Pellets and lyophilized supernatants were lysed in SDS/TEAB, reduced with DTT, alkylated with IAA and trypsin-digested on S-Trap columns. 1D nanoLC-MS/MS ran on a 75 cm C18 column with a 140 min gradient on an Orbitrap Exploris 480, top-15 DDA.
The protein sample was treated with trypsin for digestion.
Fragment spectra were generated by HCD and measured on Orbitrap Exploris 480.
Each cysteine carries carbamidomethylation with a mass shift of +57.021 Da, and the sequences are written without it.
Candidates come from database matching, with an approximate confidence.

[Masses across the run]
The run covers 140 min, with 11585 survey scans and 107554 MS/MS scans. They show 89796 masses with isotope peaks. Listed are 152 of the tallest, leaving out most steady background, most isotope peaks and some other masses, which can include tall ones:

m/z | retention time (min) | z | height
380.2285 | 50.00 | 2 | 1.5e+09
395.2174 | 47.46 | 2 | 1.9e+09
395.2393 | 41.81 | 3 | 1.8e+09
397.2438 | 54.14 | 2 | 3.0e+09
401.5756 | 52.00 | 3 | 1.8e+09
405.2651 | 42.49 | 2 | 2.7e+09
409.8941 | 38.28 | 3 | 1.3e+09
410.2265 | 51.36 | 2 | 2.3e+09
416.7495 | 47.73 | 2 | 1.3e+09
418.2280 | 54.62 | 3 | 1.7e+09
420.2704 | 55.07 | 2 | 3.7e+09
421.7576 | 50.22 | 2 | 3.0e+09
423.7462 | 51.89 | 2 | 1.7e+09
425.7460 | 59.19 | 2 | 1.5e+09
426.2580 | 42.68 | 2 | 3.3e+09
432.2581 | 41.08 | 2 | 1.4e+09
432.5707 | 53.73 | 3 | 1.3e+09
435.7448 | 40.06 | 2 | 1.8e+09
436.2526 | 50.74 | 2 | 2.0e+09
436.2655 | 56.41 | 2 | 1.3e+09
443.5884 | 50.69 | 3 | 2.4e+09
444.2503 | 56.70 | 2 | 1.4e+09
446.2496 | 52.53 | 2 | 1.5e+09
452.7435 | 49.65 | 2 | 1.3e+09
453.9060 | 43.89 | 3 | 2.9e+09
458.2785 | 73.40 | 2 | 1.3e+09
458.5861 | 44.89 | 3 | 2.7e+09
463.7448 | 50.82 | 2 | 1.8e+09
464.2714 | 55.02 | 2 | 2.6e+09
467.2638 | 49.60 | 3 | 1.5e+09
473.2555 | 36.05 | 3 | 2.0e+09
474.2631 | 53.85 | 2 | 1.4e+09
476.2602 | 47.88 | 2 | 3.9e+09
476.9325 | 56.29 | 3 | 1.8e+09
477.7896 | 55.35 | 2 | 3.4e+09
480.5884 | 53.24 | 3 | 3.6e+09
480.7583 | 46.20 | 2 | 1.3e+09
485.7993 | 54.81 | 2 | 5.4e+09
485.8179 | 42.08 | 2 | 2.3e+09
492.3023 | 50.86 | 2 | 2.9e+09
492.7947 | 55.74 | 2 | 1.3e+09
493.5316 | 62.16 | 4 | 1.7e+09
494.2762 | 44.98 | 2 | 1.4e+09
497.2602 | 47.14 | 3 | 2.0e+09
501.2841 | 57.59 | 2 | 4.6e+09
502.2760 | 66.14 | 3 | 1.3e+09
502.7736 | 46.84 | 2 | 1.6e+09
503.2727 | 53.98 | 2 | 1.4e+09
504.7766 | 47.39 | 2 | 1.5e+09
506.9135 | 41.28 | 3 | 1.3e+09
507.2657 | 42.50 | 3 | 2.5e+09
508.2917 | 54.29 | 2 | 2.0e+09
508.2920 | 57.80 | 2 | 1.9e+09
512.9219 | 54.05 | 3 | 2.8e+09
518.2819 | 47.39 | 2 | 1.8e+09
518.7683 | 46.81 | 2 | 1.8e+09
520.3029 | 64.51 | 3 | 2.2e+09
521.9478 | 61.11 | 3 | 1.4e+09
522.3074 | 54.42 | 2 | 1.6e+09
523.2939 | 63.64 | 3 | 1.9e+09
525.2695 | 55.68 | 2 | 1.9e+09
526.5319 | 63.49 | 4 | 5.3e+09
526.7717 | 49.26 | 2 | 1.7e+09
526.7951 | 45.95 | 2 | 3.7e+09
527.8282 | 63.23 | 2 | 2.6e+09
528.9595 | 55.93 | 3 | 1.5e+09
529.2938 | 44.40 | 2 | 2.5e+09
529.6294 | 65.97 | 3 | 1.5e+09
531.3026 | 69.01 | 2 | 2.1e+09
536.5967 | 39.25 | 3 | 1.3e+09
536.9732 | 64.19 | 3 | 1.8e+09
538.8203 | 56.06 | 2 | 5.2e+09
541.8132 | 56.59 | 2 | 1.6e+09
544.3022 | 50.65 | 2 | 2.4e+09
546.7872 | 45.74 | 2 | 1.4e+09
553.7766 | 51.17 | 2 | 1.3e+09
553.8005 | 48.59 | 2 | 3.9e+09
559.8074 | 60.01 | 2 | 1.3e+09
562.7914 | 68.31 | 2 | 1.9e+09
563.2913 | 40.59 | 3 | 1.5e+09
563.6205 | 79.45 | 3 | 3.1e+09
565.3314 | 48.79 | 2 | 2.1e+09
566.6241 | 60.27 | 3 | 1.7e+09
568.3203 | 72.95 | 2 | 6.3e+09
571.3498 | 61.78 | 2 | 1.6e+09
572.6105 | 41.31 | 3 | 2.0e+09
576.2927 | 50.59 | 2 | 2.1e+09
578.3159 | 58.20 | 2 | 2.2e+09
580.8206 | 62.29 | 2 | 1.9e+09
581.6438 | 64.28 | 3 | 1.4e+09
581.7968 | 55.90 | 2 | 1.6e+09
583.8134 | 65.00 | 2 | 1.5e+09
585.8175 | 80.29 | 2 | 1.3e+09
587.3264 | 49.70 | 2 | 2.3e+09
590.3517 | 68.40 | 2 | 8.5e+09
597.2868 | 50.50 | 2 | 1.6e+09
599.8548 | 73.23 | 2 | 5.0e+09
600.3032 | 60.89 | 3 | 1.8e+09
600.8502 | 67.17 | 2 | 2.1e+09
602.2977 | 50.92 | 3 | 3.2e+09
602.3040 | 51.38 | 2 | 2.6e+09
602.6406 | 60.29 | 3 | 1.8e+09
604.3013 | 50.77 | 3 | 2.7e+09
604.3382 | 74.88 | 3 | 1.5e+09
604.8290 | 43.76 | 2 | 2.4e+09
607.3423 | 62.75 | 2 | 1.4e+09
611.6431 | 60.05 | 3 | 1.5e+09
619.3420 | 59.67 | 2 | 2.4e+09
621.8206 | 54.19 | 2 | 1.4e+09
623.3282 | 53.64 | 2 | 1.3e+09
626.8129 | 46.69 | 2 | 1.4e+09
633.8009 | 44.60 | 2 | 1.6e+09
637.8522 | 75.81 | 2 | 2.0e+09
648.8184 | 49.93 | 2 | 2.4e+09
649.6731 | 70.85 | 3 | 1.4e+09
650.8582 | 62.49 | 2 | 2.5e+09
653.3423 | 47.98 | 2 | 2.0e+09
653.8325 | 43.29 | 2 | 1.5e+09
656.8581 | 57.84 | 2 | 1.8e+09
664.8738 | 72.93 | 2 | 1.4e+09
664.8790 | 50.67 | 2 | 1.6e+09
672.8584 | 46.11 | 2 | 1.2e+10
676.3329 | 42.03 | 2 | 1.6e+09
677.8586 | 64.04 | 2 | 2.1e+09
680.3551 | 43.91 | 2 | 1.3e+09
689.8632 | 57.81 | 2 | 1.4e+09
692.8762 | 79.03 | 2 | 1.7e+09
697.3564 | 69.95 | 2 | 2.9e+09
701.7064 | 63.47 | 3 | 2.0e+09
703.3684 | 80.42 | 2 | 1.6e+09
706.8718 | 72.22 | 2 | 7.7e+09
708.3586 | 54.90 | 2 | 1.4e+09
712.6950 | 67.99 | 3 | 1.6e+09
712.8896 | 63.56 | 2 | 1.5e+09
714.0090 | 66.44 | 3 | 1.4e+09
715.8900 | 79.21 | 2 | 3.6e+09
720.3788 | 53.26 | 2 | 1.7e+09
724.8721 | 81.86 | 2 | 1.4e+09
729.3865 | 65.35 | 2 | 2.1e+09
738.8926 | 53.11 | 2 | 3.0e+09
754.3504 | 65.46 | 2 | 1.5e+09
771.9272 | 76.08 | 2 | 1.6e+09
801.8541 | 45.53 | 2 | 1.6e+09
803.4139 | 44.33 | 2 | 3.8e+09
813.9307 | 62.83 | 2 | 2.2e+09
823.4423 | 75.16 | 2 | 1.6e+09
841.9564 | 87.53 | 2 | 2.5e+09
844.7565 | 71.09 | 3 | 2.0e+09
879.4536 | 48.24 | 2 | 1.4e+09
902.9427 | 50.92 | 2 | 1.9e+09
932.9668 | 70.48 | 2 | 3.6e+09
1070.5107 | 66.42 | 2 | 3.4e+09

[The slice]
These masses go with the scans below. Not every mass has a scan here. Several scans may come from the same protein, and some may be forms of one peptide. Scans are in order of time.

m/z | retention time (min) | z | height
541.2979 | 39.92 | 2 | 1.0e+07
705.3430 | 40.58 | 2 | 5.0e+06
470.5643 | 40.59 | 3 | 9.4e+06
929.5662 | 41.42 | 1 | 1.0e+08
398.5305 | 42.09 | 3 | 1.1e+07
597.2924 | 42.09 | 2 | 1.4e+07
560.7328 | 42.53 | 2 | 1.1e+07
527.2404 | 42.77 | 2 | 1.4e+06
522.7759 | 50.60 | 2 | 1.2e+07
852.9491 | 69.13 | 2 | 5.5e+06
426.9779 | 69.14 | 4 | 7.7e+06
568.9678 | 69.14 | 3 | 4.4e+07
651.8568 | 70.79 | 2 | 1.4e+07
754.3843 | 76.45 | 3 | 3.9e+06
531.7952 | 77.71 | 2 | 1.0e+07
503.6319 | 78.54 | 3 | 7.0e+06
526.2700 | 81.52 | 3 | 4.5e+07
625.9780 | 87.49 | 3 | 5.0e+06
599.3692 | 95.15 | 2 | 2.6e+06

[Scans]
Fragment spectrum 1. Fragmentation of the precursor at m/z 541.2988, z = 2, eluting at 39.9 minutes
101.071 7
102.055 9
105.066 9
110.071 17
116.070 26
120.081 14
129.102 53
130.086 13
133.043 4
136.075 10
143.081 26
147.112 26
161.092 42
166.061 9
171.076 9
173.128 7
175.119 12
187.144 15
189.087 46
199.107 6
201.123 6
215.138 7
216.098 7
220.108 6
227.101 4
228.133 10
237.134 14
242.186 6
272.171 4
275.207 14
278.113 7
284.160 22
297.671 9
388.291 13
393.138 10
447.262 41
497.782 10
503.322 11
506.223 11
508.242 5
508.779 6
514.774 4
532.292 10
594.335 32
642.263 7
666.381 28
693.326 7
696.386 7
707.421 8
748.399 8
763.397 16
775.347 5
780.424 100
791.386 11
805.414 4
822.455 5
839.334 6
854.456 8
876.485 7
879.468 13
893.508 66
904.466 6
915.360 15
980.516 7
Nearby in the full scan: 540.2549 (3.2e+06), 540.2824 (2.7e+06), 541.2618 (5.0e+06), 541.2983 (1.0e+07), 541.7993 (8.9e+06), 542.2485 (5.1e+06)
Annotated peaks:
  147.112 y(1) +K
  275.207 y(2) +K
  388.291 y(3) +L
  503.322 y(4) +D
  666.381 y(5) +Y
  780.424 y(6) +N
  893.508 y(7) +I
  447.262 y(7)^2
  497.782 y(8)^2 +T
  189.087 b(2) +ST
  129.102 y(1)-H2O
  130.086 y(1)-NH3
  763.397 y(6)-NH3
  876.485 y(7)-NH3
  171.076 b(2)-H2O
  284.160 b(3)-H2O
  161.092 a(2)
  532.292 parent-H2O^2
  187.144 int. TI-CO
  215.138 int. TI
  228.133 int. IN
  242.186 int. LK
  278.113 int. NY
  393.138 int. NYD
  506.223 int. INYD
  136.075 imm(Y)
Call: STINYDLKK (0.99)
Looks chimeric with: VHSSCATGDIFGSKR [z=3] - y(1) 175.119, b(2) 237.134, y(5) 594.335, b(6) 642.263, y(6) 707.421, y(8) 879.468, b(9) 915.360, y(9) 980.516

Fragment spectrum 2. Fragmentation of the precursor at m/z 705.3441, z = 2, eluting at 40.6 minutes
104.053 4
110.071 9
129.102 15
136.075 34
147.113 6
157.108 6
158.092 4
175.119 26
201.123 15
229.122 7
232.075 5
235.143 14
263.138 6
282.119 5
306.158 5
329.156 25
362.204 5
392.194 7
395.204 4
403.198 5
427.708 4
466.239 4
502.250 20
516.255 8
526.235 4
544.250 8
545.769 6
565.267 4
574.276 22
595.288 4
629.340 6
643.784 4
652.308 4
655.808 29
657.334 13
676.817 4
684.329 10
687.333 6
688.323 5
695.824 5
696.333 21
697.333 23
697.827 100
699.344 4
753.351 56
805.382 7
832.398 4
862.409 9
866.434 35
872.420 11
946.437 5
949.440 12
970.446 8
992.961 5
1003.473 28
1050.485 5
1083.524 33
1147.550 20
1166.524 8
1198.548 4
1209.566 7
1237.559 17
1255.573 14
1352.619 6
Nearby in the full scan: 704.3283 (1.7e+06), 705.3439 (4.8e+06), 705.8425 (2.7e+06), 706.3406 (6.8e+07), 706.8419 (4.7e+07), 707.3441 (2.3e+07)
Annotated peaks:
  175.119 y(1) +R
  466.239 y(3) +QY
  595.288 y(4) +E
  696.333 y(5) +T
  753.351 y(6) +G
  866.434 y(7) +L
  502.250 y(8)^2 +H
  545.769 y(9)^2 +S
  1147.550 y(10) +G
  574.276 y(10)^2
  655.808 y(11)^2 +Y
  263.138 b(2) +VY
  544.250 b(5) +GSH
  657.334 b(6) +L
  157.108 y(1)-H2O
  158.092 y(1)-NH3
  565.267 y(10)-H2O^2
  526.235 b(5)-H2O
  235.143 a(2)
  516.255 a(5)
  629.340 a(6)
  282.119 int. GSH
  395.204 int. GSHL
  110.071 imm(H)
  136.075 imm(Y)
Call: VYGSHLGTEQYR (0.99)
Looks chimeric with: RGDIGNTSAMYAR [z=2] - b(3) 329.156, b(9) 872.420, y(9) 970.446, y(10) 1083.524, b(11) 1166.524, y(11) 1198.548, b(12) 1237.559, y(12) 1255.573

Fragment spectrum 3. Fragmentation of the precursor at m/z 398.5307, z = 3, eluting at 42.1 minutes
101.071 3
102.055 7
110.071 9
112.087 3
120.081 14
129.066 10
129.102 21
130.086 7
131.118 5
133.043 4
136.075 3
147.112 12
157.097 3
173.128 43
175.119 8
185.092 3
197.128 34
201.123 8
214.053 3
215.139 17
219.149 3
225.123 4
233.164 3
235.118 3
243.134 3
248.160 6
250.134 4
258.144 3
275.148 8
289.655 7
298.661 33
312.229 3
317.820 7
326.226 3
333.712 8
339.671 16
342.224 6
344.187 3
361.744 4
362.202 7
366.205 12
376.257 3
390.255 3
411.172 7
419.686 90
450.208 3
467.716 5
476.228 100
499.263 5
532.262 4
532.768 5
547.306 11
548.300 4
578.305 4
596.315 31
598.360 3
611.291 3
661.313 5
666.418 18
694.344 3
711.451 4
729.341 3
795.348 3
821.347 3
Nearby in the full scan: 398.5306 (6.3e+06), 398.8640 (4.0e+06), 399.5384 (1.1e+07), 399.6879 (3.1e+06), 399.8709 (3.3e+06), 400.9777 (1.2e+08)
Annotated peaks:
  175.119 y(1) +R
  275.148 y(4)^2 +SMR
  339.671 y(5)^2 +E
  419.686 y(6)^2 +C
  476.228 y(7)^2 +L
  317.820 y(7)^3
  532.768 y(8)^2 +I
  243.134 b(2) +EI
  532.262 y(4)-NH3
  661.313 y(5)-NH3
  411.172 y(6)-NH3^2
  467.716 y(7)-NH3^2
  225.123 b(2)-H2O
  102.055 a(1)
  215.139 a(2)
  112.087 imm(R-NH3)
  133.043 imm(C(cam))
Call: EILCESMRR (0.99)

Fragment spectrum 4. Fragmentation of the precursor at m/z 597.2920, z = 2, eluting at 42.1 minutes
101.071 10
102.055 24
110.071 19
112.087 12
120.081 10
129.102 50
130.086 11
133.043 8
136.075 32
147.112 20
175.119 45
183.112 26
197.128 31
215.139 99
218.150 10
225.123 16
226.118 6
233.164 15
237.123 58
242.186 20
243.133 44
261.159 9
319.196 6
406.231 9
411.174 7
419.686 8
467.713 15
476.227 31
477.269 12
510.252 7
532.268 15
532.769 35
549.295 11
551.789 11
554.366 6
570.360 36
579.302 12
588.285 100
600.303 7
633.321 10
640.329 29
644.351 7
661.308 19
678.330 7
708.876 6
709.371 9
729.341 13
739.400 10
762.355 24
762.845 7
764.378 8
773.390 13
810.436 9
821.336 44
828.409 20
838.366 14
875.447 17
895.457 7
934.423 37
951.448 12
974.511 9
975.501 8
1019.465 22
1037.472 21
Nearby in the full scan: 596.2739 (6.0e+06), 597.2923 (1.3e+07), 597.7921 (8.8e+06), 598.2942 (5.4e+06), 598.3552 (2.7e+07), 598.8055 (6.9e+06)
Same neutral mass as scan 3, at another charge and at about the same time. The peaks in common include scan 3's b(2), y(1), y(6)^2, y(7)^2 and y(8)^2.
Annotated peaks:
  175.119 y(1) +R
  549.295 y(4) +SMR
  678.330 y(5) +E
  838.366 y(6) +C
  419.686 y(6)^2
  951.448 y(7) +L
  476.227 y(7)^2
  532.769 y(8)^2 +I
  243.133 b(2) +EI
  1019.465 b(8)
  532.268 y(4)-NH3
  661.308 y(5)-NH3
  821.336 y(6)-NH3
  411.174 y(6)-NH3^2
  934.423 y(7)-NH3
  467.713 y(7)-NH3^2
  225.123 b(2)-H2O
  102.055 a(1)
  215.139 a(2)
  588.285 parent-H2O^2
  112.087 imm(R-NH3)
  133.043 imm(C(cam))
Call: EILCESMRR (0.99)
Looks chimeric with: TYGGHGEQM[+15.9949]AVYASTAK [z=3] - y(1) 147.112, y(2) 218.150, y(3) 319.196, y(4) 406.231, y(5) 477.269, y(6) 640.329, y(7) 739.400, y(8) 810.436

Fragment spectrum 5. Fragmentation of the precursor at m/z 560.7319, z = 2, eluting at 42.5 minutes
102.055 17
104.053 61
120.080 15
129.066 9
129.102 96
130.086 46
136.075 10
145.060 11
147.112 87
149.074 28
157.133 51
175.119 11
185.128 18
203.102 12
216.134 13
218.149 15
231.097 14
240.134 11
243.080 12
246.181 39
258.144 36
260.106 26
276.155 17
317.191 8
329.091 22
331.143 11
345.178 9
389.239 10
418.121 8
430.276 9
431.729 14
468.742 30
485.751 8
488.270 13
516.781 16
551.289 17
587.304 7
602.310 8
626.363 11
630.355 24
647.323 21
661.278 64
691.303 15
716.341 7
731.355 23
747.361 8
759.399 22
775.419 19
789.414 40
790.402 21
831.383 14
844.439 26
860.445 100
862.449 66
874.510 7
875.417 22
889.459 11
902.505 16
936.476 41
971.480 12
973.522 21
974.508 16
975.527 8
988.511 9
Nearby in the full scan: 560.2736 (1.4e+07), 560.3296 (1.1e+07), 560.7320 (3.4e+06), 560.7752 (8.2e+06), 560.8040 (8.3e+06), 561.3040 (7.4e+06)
Annotated peaks:
  147.112 y(1) +K
  661.278 y(5)
  331.143 y(5)^2
  831.383 y(7) +GL
  129.102 y(1)-H2O
  130.086 y(1)-NH3
  329.091 b(3)-H2O
  102.055 a(1)
Call: ECGLPCCPK (0.90)

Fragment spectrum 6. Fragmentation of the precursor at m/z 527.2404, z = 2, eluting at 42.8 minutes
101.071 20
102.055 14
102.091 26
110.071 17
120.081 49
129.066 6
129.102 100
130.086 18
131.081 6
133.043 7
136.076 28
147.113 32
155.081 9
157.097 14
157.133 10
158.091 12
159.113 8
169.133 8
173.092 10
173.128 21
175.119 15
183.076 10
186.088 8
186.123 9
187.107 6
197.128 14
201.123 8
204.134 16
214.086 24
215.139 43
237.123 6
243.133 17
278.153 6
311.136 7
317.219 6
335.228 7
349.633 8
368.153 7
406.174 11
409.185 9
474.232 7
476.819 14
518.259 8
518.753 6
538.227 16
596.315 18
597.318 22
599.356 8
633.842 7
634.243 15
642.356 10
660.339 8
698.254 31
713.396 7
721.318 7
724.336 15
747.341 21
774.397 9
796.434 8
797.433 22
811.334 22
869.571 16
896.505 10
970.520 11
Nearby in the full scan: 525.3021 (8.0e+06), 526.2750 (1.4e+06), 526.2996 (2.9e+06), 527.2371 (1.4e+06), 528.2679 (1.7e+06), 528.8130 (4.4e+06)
Relative to scan 4, this peptide measures about 140.10 Da lighter. Shared peaks include that scan's b(2) and y(1). Shifted by that mass, divided by the ion's charge: that scan's y(4) to 409.185 (y(3) here), y(5) to 538.227 (y(4) here), y(6) to 698.254 (y(5) here), y(6)^2 to 349.633 (y(5)^2 here), y(7) to 811.334 (y(6) here).
Annotated peaks:
  175.119 y(1) +R
  409.185 y(3) +SM[+15.9949]
  538.227 y(4) +E
  698.254 y(5) +C
  349.633 y(5)^2
  811.334 y(6) +L
  406.174 y(6)^2
  243.133 b(2) +EI
  158.091 y(1)-NH3
  474.232 y(4)-CH4SO
  747.341 y(6)-CH4SO
  102.055 a(1)
  215.139 a(2)
  133.043 imm(C(cam))
Call: EILCESM[+15.9949]R (0.75)

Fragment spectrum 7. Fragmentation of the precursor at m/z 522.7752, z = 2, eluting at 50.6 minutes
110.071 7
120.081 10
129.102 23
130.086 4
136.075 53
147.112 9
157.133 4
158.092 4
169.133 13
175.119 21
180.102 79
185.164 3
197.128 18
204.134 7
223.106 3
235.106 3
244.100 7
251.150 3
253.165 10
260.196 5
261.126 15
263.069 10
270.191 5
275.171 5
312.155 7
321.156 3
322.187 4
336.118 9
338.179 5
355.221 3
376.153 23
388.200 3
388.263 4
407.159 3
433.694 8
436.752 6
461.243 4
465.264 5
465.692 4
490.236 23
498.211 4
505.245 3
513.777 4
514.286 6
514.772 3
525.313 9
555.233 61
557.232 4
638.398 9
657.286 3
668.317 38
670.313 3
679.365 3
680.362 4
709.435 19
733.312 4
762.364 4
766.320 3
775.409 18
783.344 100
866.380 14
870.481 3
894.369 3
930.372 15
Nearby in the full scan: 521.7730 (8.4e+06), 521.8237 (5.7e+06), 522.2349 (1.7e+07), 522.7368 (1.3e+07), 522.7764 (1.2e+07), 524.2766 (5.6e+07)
Annotated peaks:
  147.112 y(1) +K
  204.134 y(2) +G
  275.171 y(3) +A
  525.313 y(5) +HL
  638.398 y(6) +L
  709.435 y(7) +A
  355.221 y(7)^2
  436.752 y(8)^2 +Y
  465.264 y(9)^2 +G
  336.118 b(3) +DGY
  407.159 b(4) +A
  129.102 y(1)-H2O
  130.086 y(1)-NH3
  322.187 int. ALH
  110.071 imm(H)
  136.075 imm(Y)
Call: DGYALHLAGK (0.99)
Looks chimeric with: LM[+15.9949]DIGCYR [z=2] - y(1) 175.119, b(2) 261.126, y(2) 338.179, b(3) 376.153, y(3) 498.211, y(4) 555.233, y(5) 668.317, y(6) 783.344, y(7) 930.372

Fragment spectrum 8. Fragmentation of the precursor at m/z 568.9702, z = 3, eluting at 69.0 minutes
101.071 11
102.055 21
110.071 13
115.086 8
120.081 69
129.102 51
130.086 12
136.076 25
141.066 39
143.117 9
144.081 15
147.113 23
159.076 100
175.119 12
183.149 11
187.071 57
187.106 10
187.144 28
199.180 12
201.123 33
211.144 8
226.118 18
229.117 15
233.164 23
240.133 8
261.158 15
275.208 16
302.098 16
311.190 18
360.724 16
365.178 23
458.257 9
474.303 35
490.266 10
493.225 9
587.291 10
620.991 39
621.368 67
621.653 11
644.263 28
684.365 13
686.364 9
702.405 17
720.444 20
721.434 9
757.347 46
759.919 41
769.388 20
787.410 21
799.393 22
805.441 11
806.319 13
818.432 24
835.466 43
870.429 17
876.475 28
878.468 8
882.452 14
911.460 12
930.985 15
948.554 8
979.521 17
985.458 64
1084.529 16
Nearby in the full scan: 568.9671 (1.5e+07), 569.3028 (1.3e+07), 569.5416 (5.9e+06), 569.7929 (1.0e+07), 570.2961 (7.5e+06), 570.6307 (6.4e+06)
Annotated peaks:
  147.113 y(1) +K
  275.208 y(2) +K
  474.303 y(4) +AQ
  621.368 y(5) +F
  311.190 y(5)^2
  720.444 y(6) +V
  360.724 y(6)^2
  835.466 y(7) +D
  948.554 y(8) +L
  702.405 y(12)^2
  759.919 y(13)^2 +D
  187.071 b(2) +DA
  302.098 b(3) +D
  644.263 b(6) +GRE
  757.347 b(7) +I
  870.429 b(8) +L
  985.458 b(9) +D
  1084.529 b(10) +V
  129.102 y(1)-H2O
  130.086 y(1)-NH3
  818.432 y(7)-NH3
  159.076 a(2)
  201.123 int. LD-CO
  229.117 int. LD
  101.071 imm(Q)
  102.055 imm(E)
  120.081 imm(F)
Call: DADGREILDVFAQKK (0.99)

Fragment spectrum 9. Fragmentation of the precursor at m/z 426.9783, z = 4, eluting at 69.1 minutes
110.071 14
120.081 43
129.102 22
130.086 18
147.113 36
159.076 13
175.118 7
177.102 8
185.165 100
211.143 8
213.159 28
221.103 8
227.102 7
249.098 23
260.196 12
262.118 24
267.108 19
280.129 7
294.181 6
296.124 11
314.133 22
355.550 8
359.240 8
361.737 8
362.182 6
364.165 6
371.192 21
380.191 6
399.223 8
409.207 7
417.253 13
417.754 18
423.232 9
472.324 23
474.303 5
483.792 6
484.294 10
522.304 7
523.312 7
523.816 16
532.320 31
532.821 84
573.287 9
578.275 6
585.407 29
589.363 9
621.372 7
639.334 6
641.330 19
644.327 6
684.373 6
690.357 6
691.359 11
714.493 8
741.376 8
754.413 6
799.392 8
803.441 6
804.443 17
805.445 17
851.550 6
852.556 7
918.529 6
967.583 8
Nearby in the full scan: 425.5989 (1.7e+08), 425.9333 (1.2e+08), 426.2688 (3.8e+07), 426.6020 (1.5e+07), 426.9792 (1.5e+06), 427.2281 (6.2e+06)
The same neutral mass as scan 8, at another charge and at about the same time. The peaks in common include scan 8's y(1), y(4) and y(5).
Annotated peaks:
  147.113 y(1) +K
  474.303 y(4) +AQK
  621.372 y(5) +F
  129.102 y(1)-H2O
  130.086 y(1)-NH3
  159.076 a(2)
  120.081 imm(F)
Call: DADGREILDVFAQKK (0.60)

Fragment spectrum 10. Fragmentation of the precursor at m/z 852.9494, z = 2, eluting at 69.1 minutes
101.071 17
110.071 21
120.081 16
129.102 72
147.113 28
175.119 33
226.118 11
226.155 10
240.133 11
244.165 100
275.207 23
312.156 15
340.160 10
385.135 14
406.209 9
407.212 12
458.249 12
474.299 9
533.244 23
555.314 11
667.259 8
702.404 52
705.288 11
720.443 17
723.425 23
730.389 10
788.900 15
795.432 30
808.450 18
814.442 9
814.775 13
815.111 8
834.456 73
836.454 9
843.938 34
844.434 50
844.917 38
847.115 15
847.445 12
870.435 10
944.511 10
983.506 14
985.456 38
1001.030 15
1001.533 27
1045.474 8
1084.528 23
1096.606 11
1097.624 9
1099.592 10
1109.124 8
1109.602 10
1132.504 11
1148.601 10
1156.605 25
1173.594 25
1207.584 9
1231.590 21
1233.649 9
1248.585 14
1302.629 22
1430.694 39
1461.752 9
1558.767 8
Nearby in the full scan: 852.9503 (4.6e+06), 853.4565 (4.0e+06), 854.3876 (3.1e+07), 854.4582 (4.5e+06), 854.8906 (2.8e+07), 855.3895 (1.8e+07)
Same neutral mass as scan 8, in a different charge state and at about the same time. Shared peaks include that scan's b(8), b(9), b(10), y(1), y(2), y(4), y(6) and y(12)^2.
Annotated peaks:
  147.113 y(1) +K
  275.207 y(2) +K
  474.299 y(4) +AQ
  720.443 y(6) +VF
  702.404 y(12)^2
  795.432 y(14)^2 +AD
  870.435 b(8)
  985.456 b(9) +D
  1084.528 b(10) +V
  1231.590 b(11) +F
  1302.629 b(12) +A
  1430.694 b(13) +Q
  1558.767 b(14) +K
  129.102 y(1)-H2O
  843.938 parent-H2O^2
  844.434 parent-NH3^2
  101.071 imm(Q)
  120.081 imm(F)
Call: DADGREILDVFAQKK (0.99)

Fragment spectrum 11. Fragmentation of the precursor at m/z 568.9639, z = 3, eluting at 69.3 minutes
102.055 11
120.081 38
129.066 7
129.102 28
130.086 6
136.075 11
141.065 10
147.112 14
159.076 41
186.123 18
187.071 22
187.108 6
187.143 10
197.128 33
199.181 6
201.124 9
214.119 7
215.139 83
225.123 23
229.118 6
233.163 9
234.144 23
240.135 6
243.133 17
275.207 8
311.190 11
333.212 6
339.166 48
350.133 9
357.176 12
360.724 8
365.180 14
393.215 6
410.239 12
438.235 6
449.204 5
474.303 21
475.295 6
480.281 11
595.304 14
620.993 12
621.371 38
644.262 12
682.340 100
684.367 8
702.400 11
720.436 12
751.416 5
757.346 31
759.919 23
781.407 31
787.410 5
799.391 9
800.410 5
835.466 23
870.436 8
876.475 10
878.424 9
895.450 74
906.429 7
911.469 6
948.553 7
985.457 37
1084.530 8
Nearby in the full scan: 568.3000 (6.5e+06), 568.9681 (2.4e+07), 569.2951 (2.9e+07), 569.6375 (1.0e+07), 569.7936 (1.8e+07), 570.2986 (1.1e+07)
Same neutral mass as scan 10, at another charge and at about the same time. Recurring here: scan 10's b(8), b(9), b(10), y(1), y(2), y(4), y(6) and y(12)^2.
Annotated peaks:
  147.112 y(1) +K
  275.207 y(2) +K
  474.303 y(4) +AQ
  621.371 y(5) +F
  311.190 y(5)^2
  720.436 y(6) +V
  360.724 y(6)^2
  835.466 y(7) +D
  948.553 y(8) +L
  702.400 y(12)^2
  759.919 y(13)^2 +D
  187.071 b(2) +DA
  644.262 b(6)
  757.346 b(7) +I
  870.436 b(8) +L
  985.457 b(9) +D
  1084.530 b(10) +V
  129.102 y(1)-H2O
  130.086 y(1)-NH3
  159.076 a(2)
  102.055 imm(E)
  120.081 imm(F)
Call: DADGREILDVFAQKK (0.90)
Looks chimeric with: EINVSDFVSK [z=2] - y(2) 234.144, b(2) 243.133, y(3) 333.212, b(3) 357.176, y(4) 480.281, y(5) 595.304, y(6) 682.340, y(7) 781.407, y(8) 895.450

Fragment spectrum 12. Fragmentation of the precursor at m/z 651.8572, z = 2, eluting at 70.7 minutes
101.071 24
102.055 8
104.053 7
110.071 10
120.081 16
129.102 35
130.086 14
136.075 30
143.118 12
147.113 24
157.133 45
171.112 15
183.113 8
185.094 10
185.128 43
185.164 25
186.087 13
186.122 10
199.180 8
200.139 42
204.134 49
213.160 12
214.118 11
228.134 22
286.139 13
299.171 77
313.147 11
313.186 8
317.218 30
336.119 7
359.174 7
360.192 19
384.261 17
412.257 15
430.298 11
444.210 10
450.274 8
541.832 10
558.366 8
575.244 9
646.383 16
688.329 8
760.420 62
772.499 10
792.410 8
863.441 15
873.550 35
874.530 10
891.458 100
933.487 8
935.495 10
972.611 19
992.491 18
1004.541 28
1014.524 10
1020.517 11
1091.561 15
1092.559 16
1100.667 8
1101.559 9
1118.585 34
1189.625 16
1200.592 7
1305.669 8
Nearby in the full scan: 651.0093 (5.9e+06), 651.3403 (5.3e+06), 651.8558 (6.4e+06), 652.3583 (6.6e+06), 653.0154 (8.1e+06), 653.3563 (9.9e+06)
Annotated peaks:
  147.113 y(1) +K
  204.134 y(2) +G
  317.218 y(3) +I
  430.298 y(4) +I
  760.420 y(7) +NSE
  891.458 y(8) +M
  1004.541 y(9) +L
  1118.585 y(10) +N
  1189.625 y(11) +A
  185.128 b(2) +LA
  299.171 b(3) +N
  412.257 b(4) +L
  129.102 y(1)-H2O
  130.086 y(1)-NH3
  186.122 y(2)-H2O
  1101.559 y(10)-NH3
  157.133 a(2)
  384.261 a(4)
  143.118 int. IG-CO
  171.112 int. IG
  186.087 int. AN
  200.139 int. NL-CO
  228.134 int. NL
  359.174 int. NLM
  444.210 int. NSEI
  102.055 imm(E)
  104.053 imm(M)
Call: LANLMNSEIIGK (0.99)

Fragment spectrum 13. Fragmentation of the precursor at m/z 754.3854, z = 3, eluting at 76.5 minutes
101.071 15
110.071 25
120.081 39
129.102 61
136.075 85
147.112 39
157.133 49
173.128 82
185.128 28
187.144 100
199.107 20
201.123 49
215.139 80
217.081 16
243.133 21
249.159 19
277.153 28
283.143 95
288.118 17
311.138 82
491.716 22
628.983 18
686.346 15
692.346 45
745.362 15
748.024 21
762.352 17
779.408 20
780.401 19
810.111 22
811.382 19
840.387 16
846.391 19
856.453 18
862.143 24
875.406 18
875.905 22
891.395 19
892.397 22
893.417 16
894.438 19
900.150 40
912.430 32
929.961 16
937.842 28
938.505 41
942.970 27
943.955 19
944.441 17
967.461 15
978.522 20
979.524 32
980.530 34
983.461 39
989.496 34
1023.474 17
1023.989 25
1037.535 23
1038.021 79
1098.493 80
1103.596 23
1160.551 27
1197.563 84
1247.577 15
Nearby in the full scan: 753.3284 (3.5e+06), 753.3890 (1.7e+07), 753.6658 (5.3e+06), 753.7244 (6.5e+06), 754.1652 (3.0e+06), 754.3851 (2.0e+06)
Annotated peaks:
  147.112 y(1) +K
  1160.551 y(10)
  1247.577 y(11) +S
  846.391 y(15)^2
  967.461 y(17)^2 +EL
  1023.989 y(18)^2 +L
  215.139 b(2) +TL
  129.102 y(1)-H2O
  811.382 y(7)-H2O
  187.144 a(2)
  101.071 imm(Q)
  110.071 imm(H)
  120.081 imm(F)
Call: TLLELNTQTSPFSLHSCGQK (0.90)
Looks chimeric with: YFVDATDEGYTVK [z=2] - b(2) 311.138, y(8) 912.430, y(9) 983.461, y(10) 1098.493, y(11) 1197.563

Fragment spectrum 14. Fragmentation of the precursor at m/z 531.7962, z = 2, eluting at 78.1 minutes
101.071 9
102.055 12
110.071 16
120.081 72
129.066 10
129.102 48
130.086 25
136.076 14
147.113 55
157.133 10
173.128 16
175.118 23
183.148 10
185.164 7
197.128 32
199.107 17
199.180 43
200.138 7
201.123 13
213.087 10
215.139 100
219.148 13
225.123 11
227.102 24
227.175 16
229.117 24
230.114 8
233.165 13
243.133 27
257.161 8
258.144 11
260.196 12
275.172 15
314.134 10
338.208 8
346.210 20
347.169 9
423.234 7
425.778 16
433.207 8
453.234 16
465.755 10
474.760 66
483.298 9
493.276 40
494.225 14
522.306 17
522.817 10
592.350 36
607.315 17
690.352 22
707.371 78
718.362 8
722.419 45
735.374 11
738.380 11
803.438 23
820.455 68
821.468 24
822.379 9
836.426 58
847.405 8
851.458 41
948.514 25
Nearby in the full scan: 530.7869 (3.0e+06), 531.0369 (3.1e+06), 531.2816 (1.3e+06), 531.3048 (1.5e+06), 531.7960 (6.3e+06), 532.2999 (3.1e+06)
Annotated peaks:
  147.113 y(1) +K
  275.172 y(2) +Q
  346.210 y(3) +A
  493.276 y(4) +F
  592.350 y(5) +V
  707.371 y(6) +D
  820.455 y(7) +L
  243.133 b(2) +EI
  129.102 y(1)-H2O
  130.086 y(1)-NH3
  257.161 y(2)-H2O
  258.144 y(2)-NH3
  225.123 b(2)-H2O
  338.208 b(3)-H2O
  453.234 b(4)-H2O
  102.055 a(1)
  215.139 a(2)
  199.180 int. IL-CO
  201.123 int. LD-CO
  227.175 int. IL
  229.117 int. LD
  347.169 int. FAQ
  433.207 int. DVFA
  101.071 imm(Q)
  120.081 imm(F)
Call: EILDVFAQK (0.99)

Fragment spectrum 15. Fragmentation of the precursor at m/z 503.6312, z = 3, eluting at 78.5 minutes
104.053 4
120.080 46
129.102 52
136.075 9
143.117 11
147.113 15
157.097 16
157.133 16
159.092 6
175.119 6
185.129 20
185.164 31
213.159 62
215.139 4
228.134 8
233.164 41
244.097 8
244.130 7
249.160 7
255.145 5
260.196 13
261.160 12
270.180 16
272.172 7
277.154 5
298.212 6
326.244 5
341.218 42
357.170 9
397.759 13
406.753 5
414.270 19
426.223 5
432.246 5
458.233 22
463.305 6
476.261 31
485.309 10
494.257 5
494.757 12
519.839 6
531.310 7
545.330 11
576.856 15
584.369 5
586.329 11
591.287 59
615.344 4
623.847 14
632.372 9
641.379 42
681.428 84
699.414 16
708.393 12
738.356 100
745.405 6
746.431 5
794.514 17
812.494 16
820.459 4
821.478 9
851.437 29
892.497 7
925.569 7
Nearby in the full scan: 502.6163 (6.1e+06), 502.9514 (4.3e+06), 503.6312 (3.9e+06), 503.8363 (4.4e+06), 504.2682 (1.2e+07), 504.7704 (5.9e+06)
Annotated peaks:
  175.119 y(1) +R
  458.233 y(4) +PGE
  586.329 y(5) +K
  699.414 y(6) +L
  812.494 y(7) +L
  406.753 y(7)^2
  925.569 y(8) +L
  519.839 y(9)^2 +L
  576.856 y(10)^2 +N
  641.379 y(11)^2 +E
  228.134 b(3) +GGI
  357.170 b(4) +E
  632.372 y(11)-H2O^2
Call: GGIENLLLLKPGER (0.99)
Looks chimeric with: LVIPVAPGLK [z=2] - y(1) 147.113, b(2) 213.159, y(2) 260.196, b(3) 326.244, y(4) 414.270, y(5) 485.309, y(7) 681.428, y(8) 794.514

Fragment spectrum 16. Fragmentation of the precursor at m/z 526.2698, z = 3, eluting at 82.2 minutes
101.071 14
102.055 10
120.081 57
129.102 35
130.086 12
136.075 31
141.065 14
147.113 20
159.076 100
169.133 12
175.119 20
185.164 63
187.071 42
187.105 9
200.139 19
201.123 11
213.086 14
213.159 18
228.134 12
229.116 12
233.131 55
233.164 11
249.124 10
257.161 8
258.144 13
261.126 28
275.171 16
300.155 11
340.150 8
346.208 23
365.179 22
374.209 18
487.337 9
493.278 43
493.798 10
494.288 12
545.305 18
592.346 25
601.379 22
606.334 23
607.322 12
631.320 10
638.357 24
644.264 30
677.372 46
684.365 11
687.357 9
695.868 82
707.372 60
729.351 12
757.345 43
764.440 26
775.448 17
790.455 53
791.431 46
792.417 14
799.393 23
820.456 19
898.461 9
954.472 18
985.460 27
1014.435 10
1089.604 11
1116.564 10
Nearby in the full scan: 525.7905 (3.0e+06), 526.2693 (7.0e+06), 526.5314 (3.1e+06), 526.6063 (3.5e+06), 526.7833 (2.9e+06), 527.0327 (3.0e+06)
Compared with scan 11, this peptide measures about 128.08 Da lighter. Shared peaks include scan 11's b(2), b(6), b(7), b(9) and y(1). Moved by the same mass, divided by the ion's charge: scan 11's y(5) to 493.278 (y(4) here), y(6) to 592.346 (y(5) here), y(7) to 707.372 (y(6) here), y(8) to 820.456 (y(7) here), y(12)^2 to 638.357 (y(11)^2 here).
Annotated peaks:
  147.113 y(1) +K
  275.171 y(2) +Q
  346.208 y(3) +A
  493.278 y(4) +F
  592.346 y(5) +V
  707.372 y(6) +D
  820.456 y(7) +L
  638.357 y(11)^2
  695.868 y(12)^2 +D
  187.071 b(2) +DA
  644.264 b(6)
  757.345 b(7) +I
  985.460 b(9) +LD
  129.102 y(1)-H2O
  130.086 y(1)-NH3
  257.161 y(2)-H2O
  258.144 y(2)-NH3
  687.357 y(12)-NH3^2
  159.076 a(2)
  729.351 a(7)
  201.123 int. LD-CO
  229.116 int. LD
  101.071 imm(Q)
  102.055 imm(E)
  120.081 imm(F)
Call: DADGREILDVFAQK (0.99)
Looks chimeric with: VINLDKDSEPDIYNAIKR [z=4] - y(1) 175.119, b(2) 213.159, y(4) 487.337, y(5) 601.379, y(6) 764.440, y(9) 1089.604

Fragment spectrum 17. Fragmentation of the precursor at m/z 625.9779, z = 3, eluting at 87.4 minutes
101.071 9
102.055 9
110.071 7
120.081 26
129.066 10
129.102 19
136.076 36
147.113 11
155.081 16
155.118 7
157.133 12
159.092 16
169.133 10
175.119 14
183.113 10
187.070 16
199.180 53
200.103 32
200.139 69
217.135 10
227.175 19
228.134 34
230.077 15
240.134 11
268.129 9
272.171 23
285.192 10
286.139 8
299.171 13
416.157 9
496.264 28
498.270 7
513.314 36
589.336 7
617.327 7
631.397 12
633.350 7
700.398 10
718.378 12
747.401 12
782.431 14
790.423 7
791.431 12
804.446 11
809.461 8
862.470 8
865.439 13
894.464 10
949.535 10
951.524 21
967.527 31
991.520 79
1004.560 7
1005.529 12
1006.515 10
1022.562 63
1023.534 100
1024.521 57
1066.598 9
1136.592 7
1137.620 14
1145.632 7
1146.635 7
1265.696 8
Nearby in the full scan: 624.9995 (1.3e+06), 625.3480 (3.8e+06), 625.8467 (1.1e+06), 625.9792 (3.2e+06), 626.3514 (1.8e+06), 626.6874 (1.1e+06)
Annotated peaks:
  175.119 y(1) +R
  747.401 y(6)
  894.464 y(7) +F
  991.520 y(8) +P
  496.264 y(8)^2
  187.070 b(2) +EG
  286.139 b(3) +V
  200.139 y(3)-NH3^2
  513.314 y(4)-H2O
  865.439 y(15)-NH3^2
  268.129 b(3)-H2O
  102.055 a(1)
  228.134 int. GVA
  416.157 int. WDN
  120.081 imm(F)
  159.092 imm(W)
Call: EGVAWDNIPFTDDLKR (0.90)
Looks chimeric with: GAAIGAAVGAAVGTGAGVAIGHK [z=3] - b(2) 129.066, y(1) 147.113, b(3) 200.103, y(9) 809.461, y(11) 967.527, y(12) 1066.598, y(15) 1265.696

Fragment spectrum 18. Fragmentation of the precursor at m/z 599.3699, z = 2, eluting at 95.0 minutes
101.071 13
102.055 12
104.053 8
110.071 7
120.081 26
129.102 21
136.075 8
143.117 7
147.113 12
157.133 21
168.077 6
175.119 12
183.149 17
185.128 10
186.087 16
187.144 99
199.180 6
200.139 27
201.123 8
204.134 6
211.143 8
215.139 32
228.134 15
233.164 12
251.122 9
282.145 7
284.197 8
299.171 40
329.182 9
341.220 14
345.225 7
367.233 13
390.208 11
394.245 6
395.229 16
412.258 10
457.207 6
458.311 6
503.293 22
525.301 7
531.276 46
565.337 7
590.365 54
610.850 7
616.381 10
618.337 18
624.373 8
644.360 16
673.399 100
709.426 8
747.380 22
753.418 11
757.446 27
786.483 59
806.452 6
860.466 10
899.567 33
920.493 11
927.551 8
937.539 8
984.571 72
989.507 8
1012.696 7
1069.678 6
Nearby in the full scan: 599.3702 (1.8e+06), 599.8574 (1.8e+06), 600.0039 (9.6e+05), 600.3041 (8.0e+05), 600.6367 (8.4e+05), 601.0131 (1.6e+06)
Annotated peaks:
  175.119 y(1) +R
  390.208 y(4) +TGG
  503.293 y(5) +I
  616.381 y(6) +I
  673.399 y(7) +G
  786.483 y(8) +L
  899.567 y(9) +L
  1069.678 y(11) +GL
  186.087 b(2) +QG
  299.171 b(3) +L
  412.258 b(4) +L
  168.077 b(2)-H2O
  282.145 b(3)-NH3
  394.245 b(4)-H2O
  395.229 b(4)-NH3
  565.337 b(6)-NH3
  101.071 a(1)
  590.365 parent-H2O^2
  284.197 int. GLL
  329.182 int. ITGG
Call: QGLLLGIITGGR (0.99)
Looks chimeric with: ALPKDALVEIECIAVR [z=3] - b(2) 185.128, y(3) 345.225, y(4) 458.311, b(5) 525.301, y(5) 618.337, b(7) 709.426, y(6) 747.380, y(7) 860.466, b(9) 937.539, y(8) 989.507

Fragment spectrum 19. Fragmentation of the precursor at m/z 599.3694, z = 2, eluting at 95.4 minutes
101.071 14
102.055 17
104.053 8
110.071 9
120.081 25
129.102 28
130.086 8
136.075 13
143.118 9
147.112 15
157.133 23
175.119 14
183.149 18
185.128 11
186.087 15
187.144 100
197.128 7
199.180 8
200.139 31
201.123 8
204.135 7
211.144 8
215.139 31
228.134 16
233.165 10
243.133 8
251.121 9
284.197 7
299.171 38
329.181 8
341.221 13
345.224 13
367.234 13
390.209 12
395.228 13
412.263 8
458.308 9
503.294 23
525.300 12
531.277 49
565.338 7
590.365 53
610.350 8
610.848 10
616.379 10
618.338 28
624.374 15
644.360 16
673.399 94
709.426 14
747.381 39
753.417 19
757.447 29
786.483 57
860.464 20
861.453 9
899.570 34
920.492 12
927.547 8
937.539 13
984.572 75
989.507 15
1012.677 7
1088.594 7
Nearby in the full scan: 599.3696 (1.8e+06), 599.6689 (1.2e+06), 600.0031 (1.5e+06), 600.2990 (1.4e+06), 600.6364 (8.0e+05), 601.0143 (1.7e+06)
Same precursor as scan 18 and at about the same time. Recurring here: that scan's b(3), y(1), y(4), y(5), y(6), y(7), y(8) and y(9).
Annotated peaks:
  175.119 y(1) +R
  390.209 y(4) +TGG
  503.294 y(5) +I
  616.379 y(6) +I
  673.399 y(7) +G
  786.483 y(8) +L
  899.570 y(9) +L
  186.087 b(2) +QG
  299.171 b(3) +L
  395.228 b(4)-NH3
  565.338 b(6)-NH3
  101.071 a(1)
  590.365 parent-H2O^2
  284.197 int. GLL
  329.181 int. ITGG
Call: QGLLLGIITGGR (0.99)
Looks chimeric with: ALPKDALVEIECIAVR [z=3] - b(2) 185.128, y(3) 345.224, y(4) 458.308, b(5) 525.300, y(5) 618.338, b(7) 709.426, y(6) 747.381, y(7) 860.464, b(9) 937.539, y(8) 989.507

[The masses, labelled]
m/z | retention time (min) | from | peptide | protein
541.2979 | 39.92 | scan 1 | STINYDLKK | 3-deoxy-D-manno-octulosonate 8-phosphate phosphatase (A0A414L7W0)
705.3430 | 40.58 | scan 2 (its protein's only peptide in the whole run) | VYGSHLGTEQYR | Carbohydrate-binding domain-containing protein (A0A6N2XIQ4) (rests on one peptide)
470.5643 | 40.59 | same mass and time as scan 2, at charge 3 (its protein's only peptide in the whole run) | VYGSHLGTEQYR | Carbohydrate-binding domain-containing protein (A0A6N2XIQ4) (rests on one peptide)
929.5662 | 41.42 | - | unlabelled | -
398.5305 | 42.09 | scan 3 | EILCESMRR | Carbohydrate kinase (A0AAQ0LRH4)
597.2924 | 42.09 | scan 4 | EILCESMRR | Carbohydrate kinase (A0AAQ0LRH4)
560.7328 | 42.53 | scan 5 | ECGLPCCPK | 3-deoxy-D-manno-octulosonate 8-phosphate phosphatase (A0A414L7W0)
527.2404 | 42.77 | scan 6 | EILCESM[+15.9949]R (uncertain) | Carbohydrate kinase (A0AAQ0LRH4), if the peptide is right
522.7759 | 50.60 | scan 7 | DGYALHLAGK | 3-deoxy-D-manno-octulosonate 8-phosphate phosphatase (A0A414L7W0)
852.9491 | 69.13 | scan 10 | DADGREILDVFAQKK | Carbohydrate kinase (A0AAQ0LRH4)
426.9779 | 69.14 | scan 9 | DADGREILDVFAQKK (uncertain) | Carbohydrate kinase (A0AAQ0LRH4), if the peptide is right
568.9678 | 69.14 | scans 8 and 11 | DADGREILDVFAQKK | Carbohydrate kinase (A0AAQ0LRH4)
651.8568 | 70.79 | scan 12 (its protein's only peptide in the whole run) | LANLMNSEIIGK | lgt (rests on one peptide)
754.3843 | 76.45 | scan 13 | TLLELNTQTSPFSLHSCGQK | Uncharacterized protein (A0A414L8J9)
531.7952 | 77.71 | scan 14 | EILDVFAQK | Carbohydrate kinase (A0AAQ0LRH4)
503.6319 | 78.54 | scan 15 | GGIENLLLLKPGER | Uncharacterized protein (A0A414L8J9)
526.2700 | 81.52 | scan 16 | DADGREILDVFAQK | Carbohydrate kinase (A0AAQ0LRH4)
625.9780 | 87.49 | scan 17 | EGVAWDNIPFTDDLKR | Carbohydrate kinase (A0AAQ0LRH4)
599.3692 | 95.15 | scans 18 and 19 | QGLLLGIITGGR | 3-deoxy-D-manno-octulosonate 8-phosphate phosphatase (A0A414L7W0)

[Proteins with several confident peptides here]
- Scans 1, 5, 7, 18 and 19: 4 peptides of 3-deoxy-D-manno-octulosonate 8-phosphate phosphatase (DW712_14340, A0A414L7W0, Bacteroides intestinalis). These scans cover residues 2-10, 43-64 and 122-130 of its 175 residues.
- Scans 3, 4, 8, 10, 11, 14, 16 and 17: 5 peptides of Carbohydrate kinase (DWX27_14120, A0AAQ0LRH4, Bacteroides intestinalis). These scans cover residues 49-63, 94-109 and 162-170 of its 295 residues. Scans 6 and 9 may belong here too.
- Scans 13 and 15: 2 peptides of Uncharacterized protein (DW712_13100, A0A414L8J9, Bacteroides intestinalis). These scans cover residues 5-24 and 309-322 of its 1140 residues.